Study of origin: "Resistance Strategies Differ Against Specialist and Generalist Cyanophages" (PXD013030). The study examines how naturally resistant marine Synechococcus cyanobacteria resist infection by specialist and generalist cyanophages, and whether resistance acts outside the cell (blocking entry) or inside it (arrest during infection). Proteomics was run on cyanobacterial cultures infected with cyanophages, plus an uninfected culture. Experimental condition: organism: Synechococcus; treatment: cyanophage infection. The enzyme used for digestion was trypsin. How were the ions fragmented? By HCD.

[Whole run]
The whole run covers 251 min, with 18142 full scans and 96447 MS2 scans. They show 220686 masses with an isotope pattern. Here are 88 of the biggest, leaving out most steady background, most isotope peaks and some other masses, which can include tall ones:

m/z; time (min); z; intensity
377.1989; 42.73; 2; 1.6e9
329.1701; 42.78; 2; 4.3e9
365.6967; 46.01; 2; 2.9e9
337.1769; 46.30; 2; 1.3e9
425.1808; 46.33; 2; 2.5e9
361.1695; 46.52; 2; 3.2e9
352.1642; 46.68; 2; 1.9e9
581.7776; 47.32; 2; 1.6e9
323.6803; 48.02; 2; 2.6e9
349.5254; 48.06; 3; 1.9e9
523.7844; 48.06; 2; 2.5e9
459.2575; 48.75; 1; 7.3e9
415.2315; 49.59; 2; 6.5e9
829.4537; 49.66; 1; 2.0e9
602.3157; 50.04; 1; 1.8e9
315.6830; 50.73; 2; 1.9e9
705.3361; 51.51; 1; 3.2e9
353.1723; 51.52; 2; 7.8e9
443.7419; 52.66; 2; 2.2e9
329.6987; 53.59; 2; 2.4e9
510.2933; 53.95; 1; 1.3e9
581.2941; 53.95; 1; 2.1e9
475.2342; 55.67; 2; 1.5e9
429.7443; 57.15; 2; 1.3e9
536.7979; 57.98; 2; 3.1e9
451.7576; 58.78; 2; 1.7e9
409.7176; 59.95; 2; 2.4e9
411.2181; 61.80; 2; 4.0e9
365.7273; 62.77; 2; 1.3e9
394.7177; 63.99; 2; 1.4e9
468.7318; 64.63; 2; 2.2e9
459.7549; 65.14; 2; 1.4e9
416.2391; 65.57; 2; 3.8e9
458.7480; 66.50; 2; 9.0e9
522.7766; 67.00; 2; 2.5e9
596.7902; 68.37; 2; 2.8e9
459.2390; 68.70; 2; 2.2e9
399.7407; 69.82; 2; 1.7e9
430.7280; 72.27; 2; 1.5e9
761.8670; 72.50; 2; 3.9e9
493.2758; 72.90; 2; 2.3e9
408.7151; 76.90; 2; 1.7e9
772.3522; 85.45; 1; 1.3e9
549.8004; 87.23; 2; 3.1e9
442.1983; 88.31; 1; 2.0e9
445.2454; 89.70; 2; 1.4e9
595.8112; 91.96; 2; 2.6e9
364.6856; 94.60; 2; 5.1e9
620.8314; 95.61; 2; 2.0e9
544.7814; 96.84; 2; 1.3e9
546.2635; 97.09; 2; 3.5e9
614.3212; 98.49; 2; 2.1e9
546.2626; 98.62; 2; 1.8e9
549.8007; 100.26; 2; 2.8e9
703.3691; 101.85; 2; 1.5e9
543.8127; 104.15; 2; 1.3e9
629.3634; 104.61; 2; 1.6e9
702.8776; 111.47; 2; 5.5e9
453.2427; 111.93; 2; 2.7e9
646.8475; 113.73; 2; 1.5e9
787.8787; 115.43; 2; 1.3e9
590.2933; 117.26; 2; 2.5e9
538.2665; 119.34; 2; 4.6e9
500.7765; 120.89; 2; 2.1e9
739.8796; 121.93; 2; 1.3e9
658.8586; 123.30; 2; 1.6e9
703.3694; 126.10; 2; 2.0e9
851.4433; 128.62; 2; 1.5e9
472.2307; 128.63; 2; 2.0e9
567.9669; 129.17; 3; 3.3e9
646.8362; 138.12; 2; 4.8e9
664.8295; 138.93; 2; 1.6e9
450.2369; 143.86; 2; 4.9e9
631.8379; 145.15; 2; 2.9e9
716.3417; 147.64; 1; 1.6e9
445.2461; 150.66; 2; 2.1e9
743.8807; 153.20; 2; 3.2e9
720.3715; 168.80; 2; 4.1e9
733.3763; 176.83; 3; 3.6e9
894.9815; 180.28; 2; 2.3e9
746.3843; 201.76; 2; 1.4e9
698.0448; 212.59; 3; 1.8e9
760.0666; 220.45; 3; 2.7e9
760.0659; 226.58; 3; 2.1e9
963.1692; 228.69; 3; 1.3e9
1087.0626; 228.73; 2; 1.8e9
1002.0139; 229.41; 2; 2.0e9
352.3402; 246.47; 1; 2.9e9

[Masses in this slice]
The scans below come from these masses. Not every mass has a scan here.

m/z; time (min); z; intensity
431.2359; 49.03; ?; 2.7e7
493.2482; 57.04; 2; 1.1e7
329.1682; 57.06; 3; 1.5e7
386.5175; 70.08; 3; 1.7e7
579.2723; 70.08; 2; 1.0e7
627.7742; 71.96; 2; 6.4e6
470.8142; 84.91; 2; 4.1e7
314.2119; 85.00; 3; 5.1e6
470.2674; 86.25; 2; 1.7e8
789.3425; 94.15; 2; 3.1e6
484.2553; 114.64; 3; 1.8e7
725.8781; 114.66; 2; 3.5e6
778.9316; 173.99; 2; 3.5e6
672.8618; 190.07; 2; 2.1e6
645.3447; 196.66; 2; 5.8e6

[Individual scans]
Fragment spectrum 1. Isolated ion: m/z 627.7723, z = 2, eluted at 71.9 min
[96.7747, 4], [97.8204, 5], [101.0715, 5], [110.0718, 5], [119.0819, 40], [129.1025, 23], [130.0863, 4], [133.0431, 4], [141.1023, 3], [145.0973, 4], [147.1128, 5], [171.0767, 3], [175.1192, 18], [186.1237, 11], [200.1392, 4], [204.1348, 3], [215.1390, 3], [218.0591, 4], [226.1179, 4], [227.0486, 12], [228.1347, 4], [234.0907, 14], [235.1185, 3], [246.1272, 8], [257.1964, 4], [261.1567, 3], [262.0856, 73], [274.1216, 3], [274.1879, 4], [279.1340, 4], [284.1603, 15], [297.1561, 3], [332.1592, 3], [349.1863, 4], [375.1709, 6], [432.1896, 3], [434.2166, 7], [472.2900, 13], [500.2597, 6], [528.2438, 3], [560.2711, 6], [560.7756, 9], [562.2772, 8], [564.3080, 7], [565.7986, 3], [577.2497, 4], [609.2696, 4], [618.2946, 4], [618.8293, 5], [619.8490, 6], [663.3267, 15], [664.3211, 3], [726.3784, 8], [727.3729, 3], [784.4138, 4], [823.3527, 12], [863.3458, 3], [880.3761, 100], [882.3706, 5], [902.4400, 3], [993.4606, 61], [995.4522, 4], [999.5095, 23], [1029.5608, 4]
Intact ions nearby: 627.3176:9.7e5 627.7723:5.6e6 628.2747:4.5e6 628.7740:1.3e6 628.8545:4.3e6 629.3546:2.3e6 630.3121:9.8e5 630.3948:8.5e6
Best hit: TC[Carbamidomethyl]IGC[Carbamidomethyl]TQC[Carbamidomethyl]VR
Est. probability: 0.99
Fragment assignments: Imm-Q (101.07) | Imm-C(cam) (133.04) | y1 (175.12) | GC[Carbamidomethyl] internal (218.06) | a2 (234.09) | C[Carbamidomethyl]I-CO internal (246.13) | b2 (262.09) | C[Carbamidomethyl]I internal (274.12) | y2 (274.19) | b3 (375.17) | b4 (432.19) | y3 (434.22) | y4 (562.28) | y9^2+ (577.25) | y5 (663.33) | y6 (823.35) | y7-NH3 (863.35) | y7 (880.38) | y8 (993.46)

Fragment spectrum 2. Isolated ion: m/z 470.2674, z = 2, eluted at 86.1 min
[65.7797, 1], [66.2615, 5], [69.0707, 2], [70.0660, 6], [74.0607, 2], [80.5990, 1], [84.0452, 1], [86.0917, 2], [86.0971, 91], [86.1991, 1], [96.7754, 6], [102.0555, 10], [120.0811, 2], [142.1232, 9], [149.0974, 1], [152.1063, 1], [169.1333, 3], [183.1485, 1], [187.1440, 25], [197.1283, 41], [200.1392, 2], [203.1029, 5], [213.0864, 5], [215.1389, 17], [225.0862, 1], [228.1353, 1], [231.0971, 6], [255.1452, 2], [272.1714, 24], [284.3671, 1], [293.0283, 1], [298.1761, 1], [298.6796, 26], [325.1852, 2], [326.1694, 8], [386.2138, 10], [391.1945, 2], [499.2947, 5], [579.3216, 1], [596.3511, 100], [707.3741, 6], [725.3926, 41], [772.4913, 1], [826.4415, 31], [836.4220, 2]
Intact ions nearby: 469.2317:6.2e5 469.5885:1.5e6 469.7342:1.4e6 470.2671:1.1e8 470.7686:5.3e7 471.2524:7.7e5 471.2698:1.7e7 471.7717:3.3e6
Best hit: ITEPLNPR
Est. probability: 0.80
Could also be: LTEPLNPR, 0.20
Fragment assignments under the best match: Imm-P (70.07) | Imm-T (74.06) | Imm-E-H2O (84.05) | Imm-L/I (86.10) | Imm-E (102.06) | a2 (187.14) | b2-H2O (197.13) | LN-CO internal (200.14) | TE-CO internal (203.10) | TE-H2O internal (213.09) | b2 (215.14) | LN internal (228.14) | TE internal (231.10) | y2-NH3 (255.15) | y2 (272.17) | y5^2+ (298.68) | PLN internal (325.19) | b3-H2O (326.17) | y3 (386.21) | y4 (499.29) | y5-NH3 (579.32) | y5 (596.35) | y6 (725.39) | y7 (826.44)

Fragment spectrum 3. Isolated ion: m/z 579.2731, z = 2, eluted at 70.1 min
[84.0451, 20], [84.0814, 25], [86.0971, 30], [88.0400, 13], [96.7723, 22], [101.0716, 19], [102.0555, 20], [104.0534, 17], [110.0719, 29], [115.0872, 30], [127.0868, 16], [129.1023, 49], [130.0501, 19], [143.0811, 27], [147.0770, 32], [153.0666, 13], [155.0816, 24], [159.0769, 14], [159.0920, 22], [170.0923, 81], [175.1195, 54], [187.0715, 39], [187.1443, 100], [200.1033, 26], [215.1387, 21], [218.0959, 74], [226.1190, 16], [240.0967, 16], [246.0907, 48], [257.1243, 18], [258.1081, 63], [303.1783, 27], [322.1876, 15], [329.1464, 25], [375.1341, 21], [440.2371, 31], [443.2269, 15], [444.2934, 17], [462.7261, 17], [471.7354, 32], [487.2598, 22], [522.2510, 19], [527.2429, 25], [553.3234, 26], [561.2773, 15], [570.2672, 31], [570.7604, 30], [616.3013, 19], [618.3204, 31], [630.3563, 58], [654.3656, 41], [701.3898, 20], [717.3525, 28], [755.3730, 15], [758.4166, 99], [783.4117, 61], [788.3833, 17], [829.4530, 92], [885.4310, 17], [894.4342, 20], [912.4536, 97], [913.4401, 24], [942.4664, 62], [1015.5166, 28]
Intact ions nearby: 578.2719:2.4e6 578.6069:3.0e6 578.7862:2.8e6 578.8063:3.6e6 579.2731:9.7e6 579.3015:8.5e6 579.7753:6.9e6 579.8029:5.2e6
Best hit: NMEETLHQR
Est. probability: 0.99
Fragment assignments: Imm-E-H2O (84.05) | Imm-L/I (86.10) | Imm-Q (101.07) | Imm-E (102.06) | Imm-M (104.05) | Imm-H (110.07) | y1 (175.12) | a2 (218.10) | b2 (246.09) | y2 (303.18) | b3 (375.13) | y3 (440.24) | y8^2+ (522.25) | y4 (553.32) | parent-H2O^2+ (570.27) | parent-NH3^2+ (570.76) | y5 (654.37) | y6 (783.41) | y7 (912.45)

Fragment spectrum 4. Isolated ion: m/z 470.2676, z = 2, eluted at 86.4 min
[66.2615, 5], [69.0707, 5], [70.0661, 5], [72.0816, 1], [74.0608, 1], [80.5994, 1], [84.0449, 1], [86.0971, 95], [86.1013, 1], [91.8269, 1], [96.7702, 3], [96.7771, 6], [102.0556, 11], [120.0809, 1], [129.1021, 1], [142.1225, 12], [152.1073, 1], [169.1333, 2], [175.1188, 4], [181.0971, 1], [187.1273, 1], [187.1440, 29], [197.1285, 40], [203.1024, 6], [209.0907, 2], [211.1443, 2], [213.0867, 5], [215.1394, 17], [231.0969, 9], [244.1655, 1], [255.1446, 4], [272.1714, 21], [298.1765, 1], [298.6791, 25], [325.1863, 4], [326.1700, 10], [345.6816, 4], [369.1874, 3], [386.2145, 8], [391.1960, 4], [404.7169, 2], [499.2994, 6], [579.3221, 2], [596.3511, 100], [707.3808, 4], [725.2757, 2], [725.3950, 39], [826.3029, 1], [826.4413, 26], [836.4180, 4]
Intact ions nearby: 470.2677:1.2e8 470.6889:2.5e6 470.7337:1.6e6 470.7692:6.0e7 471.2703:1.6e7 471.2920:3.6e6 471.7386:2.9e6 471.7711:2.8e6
Best hit: ITEPLNPR
Est. probability: 0.80
Could also be: LTEPLNPR, 0.20
Fragment assignments under the best match: Imm-P (70.07) | Imm-T (74.06) | Imm-E-H2O (84.04) | Imm-L/I (86.10) | Imm-E (102.06) | y1 (175.12) | a2 (187.14) | b2-H2O (197.13) | TE-CO internal (203.10) | PL internal (211.14) | TE-H2O internal (213.09) | b2 (215.14) | TE internal (231.10) | y2-NH3 (255.14) | y2 (272.17) | y5^2+ (298.68) | PLN internal (325.19) | b3-H2O (326.17) | y3-NH3 (369.19) | y3 (386.21) | y7-H2O^2+ (404.72) | y4 (499.30) | y5-NH3 (579.32) | y5 (596.35) | y6-H2O (707.38) | y6 (725.40) | y7 (826.44)

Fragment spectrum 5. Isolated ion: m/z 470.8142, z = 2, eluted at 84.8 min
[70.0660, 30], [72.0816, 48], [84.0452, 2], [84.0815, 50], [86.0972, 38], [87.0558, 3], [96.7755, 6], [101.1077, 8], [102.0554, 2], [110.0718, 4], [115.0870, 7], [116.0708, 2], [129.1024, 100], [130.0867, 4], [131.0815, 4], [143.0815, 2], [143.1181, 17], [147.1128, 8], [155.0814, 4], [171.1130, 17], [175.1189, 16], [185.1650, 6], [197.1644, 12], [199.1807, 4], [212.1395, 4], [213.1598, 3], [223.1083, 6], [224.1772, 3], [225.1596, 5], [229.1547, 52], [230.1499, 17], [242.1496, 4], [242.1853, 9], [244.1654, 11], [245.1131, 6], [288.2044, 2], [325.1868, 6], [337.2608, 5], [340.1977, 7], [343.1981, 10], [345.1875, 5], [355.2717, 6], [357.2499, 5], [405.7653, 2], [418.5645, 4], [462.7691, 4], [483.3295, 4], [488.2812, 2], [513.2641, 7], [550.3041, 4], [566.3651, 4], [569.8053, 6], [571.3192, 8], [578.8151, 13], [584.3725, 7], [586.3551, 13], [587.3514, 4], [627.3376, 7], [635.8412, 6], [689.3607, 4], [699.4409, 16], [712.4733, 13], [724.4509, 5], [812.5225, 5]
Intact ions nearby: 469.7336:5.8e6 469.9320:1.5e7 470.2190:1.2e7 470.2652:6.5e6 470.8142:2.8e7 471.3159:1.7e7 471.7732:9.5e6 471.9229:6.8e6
Best hit: KLIGATKPL
Est. probability: 0.99
Fragment assignments: Imm-P (70.07) | Imm-K-NH3 (84.08) | Imm-L/I (86.10) | a1 (101.11) | b2-H2O (224.18) | b2-NH3 (225.16) | y2 (229.15) | IGA internal (242.15) | b2 (242.19) | b3-H2O (337.26) | IGAT internal (343.20) | b3 (355.27) | y3 (357.25) | b5 (483.33) | b6-H2O (566.37) | b6 (584.37) | y6 (586.36) | y7 (699.44) | b7 (712.47) | y8 (812.52)

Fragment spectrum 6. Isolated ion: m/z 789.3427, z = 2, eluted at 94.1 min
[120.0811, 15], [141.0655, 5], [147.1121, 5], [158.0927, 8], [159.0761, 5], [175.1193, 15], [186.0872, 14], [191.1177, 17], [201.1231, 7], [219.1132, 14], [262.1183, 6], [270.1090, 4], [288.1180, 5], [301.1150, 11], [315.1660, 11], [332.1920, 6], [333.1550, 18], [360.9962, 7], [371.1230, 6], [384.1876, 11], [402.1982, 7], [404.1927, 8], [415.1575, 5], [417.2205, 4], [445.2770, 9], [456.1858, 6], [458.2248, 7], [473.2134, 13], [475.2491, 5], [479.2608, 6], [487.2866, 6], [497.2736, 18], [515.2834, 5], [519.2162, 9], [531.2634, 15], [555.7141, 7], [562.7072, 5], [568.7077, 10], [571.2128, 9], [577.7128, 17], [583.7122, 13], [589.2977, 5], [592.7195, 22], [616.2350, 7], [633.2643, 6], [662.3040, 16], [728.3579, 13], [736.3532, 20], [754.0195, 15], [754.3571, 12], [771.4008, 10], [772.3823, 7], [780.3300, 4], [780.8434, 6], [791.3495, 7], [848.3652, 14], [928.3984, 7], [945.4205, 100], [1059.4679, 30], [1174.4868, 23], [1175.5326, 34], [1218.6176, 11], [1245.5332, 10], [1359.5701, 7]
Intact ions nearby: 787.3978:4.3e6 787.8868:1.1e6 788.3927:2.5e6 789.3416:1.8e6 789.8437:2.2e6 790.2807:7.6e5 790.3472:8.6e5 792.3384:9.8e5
Best hit: AFNADNPGEMNQNR
Est. probability: 0.99
Fragment assignments: Imm-F (120.08) | y1-NH3 (158.09) | y1 (175.12) | NA internal (186.09) | a2 (191.12) | b2 (219.11) | FN internal (262.12) | NAD internal (301.12) | b3 (333.16) | b4 (404.19) | NADN internal (415.16) | y3 (417.22) | y8^2+ (473.21) | b5 (519.22) | y4 (531.26) | b6-NH3 (616.24) | b6 (633.26) | y5 (662.30) | parent-H2O^2+ (780.33) | y6 (791.35) | y7 (848.37) | y8-NH3 (928.40) | y8 (945.42) | y9 (1059.47) | y10 (1174.49) | y11 (1245.53) | y12 (1359.57)

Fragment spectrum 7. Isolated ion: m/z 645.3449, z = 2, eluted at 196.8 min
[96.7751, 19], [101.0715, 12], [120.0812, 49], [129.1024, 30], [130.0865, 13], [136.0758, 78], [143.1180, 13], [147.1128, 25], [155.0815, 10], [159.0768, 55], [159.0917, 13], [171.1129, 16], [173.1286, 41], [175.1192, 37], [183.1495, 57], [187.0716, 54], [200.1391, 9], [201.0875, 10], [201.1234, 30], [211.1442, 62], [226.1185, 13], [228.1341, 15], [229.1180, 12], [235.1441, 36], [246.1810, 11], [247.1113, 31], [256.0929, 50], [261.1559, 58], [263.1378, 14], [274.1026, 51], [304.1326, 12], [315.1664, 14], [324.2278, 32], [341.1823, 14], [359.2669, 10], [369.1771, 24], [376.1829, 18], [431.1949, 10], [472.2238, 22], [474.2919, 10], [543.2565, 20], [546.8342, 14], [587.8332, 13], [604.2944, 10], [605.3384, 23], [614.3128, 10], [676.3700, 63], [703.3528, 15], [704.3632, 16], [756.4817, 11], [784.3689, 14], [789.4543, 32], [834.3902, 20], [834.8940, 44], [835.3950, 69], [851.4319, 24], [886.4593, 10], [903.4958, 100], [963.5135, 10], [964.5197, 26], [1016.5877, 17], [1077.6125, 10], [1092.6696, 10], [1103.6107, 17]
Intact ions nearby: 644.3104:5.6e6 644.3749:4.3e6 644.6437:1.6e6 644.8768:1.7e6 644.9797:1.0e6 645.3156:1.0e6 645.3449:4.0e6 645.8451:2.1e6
Best hit: DASINLAMDLVK
Est. probability: 0.50
Could also be: DASINIAMDLVK, 0.50
Fragment assignments under the best match: y1-H2O (129.10) | y1-NH3 (130.09) | y1 (147.11) | a2 (159.08) | b2 (187.07) | y2 (246.18) | b3-H2O (256.09) | b3 (274.10) | SIN internal (315.17) | y3 (359.27) | b4-H2O (369.18) | LAMD internal (431.19) | y4 (474.29) | y11^2+ (587.83) | y5 (605.34) | b6 (614.31) | y6 (676.37) | y7 (789.45) | y8 (903.50) | y9 (1016.59) | y10 (1103.61)

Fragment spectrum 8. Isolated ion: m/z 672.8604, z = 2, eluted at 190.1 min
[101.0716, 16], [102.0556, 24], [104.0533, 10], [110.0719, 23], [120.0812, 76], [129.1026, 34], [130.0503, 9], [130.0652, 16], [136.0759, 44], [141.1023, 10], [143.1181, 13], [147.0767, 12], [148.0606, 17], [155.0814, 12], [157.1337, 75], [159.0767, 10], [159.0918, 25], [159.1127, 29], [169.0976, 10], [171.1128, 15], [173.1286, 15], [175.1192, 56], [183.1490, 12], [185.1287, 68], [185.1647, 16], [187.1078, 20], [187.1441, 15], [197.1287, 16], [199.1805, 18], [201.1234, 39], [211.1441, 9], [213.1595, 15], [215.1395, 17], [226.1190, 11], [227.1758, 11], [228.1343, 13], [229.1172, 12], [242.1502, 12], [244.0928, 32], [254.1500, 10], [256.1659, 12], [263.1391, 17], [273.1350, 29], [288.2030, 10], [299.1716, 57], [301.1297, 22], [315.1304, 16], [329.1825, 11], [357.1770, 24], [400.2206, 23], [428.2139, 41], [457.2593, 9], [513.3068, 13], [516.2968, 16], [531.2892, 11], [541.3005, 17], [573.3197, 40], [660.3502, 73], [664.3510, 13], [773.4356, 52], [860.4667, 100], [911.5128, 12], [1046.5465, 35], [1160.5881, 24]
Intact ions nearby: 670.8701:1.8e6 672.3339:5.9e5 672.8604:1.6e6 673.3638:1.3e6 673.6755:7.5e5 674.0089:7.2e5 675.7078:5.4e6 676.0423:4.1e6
Best hit: AINWSLSGPMLR
Est. probability: 0.85
Could also be: ALNWSLSGPMLR, 0.10
Fragment assignments under the best match: Imm-M (104.05) | GP internal (155.08) | a2 (157.13) | Imm-W (159.09) | SL-CO internal (173.13) | y1 (175.12) | b2 (185.13) | SL internal (201.12) | IN internal (228.13) | NW-CO internal (273.14) | y2 (288.20) | b3 (299.17) | NW internal (301.13) | y4 (516.30) | y5 (573.32) | y6 (660.35) | parent-NH3^2+ (664.35) | y7 (773.44) | y8 (860.47) | y9 (1046.55) | y10 (1160.59)

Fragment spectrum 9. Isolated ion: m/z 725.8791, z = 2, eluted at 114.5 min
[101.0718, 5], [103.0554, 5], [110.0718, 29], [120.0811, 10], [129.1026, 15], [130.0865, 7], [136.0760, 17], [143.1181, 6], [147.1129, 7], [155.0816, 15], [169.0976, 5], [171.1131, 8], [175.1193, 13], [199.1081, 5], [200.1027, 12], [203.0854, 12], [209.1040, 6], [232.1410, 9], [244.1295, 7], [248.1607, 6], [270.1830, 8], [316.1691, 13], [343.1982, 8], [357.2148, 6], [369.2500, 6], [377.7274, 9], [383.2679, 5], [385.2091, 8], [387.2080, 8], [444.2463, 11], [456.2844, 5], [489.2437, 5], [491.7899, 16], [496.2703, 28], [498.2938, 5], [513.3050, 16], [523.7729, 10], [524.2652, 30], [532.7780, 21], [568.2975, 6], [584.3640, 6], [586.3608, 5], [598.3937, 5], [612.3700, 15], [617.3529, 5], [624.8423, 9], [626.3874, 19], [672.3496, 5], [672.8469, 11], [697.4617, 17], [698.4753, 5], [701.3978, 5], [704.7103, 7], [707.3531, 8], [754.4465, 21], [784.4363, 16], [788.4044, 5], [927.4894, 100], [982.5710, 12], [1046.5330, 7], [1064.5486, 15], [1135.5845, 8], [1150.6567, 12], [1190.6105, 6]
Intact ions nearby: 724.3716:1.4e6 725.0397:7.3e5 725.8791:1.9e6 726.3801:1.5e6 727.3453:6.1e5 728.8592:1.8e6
Best hit: AMLAHPELVAGEGR
Est. probability: 0.99
Fragment assignments: Imm-H (110.07) | VA-CO internal (143.12) | VA internal (171.11) | y1 (175.12) | b2 (203.09) | AH internal (209.10) | y2 (232.14) | b3 (316.17) | b4 (387.21) | y5 (489.24) | a5 (496.27) | y10-H2O^2+ (523.77) | b5 (524.27) | y10^2+ (532.78) | y11^2+ (568.30) | y12^2+ (624.84) | y7 (701.40) | y9 (927.49) | y10-H2O (1046.53) | y10 (1064.55) | y11 (1135.58)

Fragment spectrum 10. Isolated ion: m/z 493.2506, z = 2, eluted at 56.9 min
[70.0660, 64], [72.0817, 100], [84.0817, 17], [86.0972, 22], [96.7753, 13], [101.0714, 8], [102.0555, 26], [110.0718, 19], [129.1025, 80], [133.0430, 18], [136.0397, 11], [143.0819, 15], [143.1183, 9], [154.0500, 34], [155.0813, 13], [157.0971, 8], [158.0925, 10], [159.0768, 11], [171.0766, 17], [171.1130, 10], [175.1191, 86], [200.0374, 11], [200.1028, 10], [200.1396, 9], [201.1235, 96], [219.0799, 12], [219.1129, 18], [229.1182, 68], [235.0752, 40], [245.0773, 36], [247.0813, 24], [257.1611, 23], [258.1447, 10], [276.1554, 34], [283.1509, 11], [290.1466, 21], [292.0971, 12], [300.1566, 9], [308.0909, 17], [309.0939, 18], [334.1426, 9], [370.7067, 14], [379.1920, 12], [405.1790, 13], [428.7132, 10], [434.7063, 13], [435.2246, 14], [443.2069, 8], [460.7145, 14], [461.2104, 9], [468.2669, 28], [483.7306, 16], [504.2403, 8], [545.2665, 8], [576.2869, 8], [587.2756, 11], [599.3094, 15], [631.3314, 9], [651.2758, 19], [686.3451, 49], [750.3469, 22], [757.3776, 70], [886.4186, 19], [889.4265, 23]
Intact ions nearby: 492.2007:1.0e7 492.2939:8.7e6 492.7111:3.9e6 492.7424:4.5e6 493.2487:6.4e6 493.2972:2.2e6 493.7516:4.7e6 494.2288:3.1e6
Best hit: VEASMGHVR
Est. probability: 0.99
Fragment assignments: Imm-V (72.08) | Imm-E (102.06) | Imm-H (110.07) | y1-NH3 (158.09) | AS internal (159.08) | y1 (175.12) | a2 (201.12) | SM internal (219.08) | b2 (229.12) | y2-NH3 (257.16) | b3 (300.16) | y7^2+ (379.19) | y8-H2O^2+ (434.71) | y4 (468.27) | y5 (599.31) | y6 (686.35) | y7 (757.38) | y8 (886.42)

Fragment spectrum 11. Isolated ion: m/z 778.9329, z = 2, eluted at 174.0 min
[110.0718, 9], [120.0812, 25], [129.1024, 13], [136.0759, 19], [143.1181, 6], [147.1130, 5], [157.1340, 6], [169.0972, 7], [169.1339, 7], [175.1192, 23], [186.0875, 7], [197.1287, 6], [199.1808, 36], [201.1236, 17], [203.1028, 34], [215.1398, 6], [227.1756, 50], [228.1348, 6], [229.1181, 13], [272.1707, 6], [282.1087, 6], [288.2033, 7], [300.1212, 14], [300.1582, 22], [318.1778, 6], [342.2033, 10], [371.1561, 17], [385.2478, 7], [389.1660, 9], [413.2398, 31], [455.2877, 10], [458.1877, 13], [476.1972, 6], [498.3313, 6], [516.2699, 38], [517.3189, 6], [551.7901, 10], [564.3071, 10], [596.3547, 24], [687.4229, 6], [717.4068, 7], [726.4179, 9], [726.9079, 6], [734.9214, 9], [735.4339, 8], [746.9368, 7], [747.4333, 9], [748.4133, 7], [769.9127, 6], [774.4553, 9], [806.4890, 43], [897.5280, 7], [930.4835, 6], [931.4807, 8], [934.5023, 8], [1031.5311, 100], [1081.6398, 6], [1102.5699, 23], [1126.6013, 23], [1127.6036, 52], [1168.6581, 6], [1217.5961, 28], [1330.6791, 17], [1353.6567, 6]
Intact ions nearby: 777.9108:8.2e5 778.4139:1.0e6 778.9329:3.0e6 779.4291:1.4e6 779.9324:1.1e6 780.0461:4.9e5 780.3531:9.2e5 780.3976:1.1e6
Best hit: ILIDAPC[Carbamidomethyl]SGLGTLAR
Est. probability: 0.50
Could also be: ILLDAPC[Carbamidomethyl]SGLGTLAR, 0.50
Fragment assignments under the best match: y1 (175.12) | a2 (199.18) | b2 (227.18) | GLG internal (228.13) | IDA internal (300.16) | LID internal (342.20) | LGTL internal (385.25) | LIDA internal (413.24) | b4 (455.29) | y10^2+ (516.27) | y11^2+ (551.79) | y7 (687.42) | y8 (774.46) | y10 (1031.53) | y11 (1102.57) | y12 (1217.60) | y13 (1330.68)

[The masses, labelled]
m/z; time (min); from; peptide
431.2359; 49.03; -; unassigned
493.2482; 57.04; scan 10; VEASMGHVR
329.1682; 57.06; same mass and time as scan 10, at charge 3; VEASMGHVR
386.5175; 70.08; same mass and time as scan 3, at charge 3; NMEETLHQR
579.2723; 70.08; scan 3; NMEETLHQR
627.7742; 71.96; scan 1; TC[Carbamidomethyl]IGC[Carbamidomethyl]TQC[Carbamidomethyl]VR
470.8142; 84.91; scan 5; KLIGATKPL
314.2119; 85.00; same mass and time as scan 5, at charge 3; KLIGATKPL
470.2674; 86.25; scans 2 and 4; ITEPLNPR (I or L uncertain)
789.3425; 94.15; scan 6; AFNADNPGEMNQNR
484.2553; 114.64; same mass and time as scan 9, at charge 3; AMLAHPELVAGEGR
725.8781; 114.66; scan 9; AMLAHPELVAGEGR
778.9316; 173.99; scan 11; ILIDAPC[Carbamidomethyl]SGLGTLAR (I or L uncertain)
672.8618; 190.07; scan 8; AINWSLSGPMLR
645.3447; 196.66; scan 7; DASINLAMDLVK (I or L uncertain)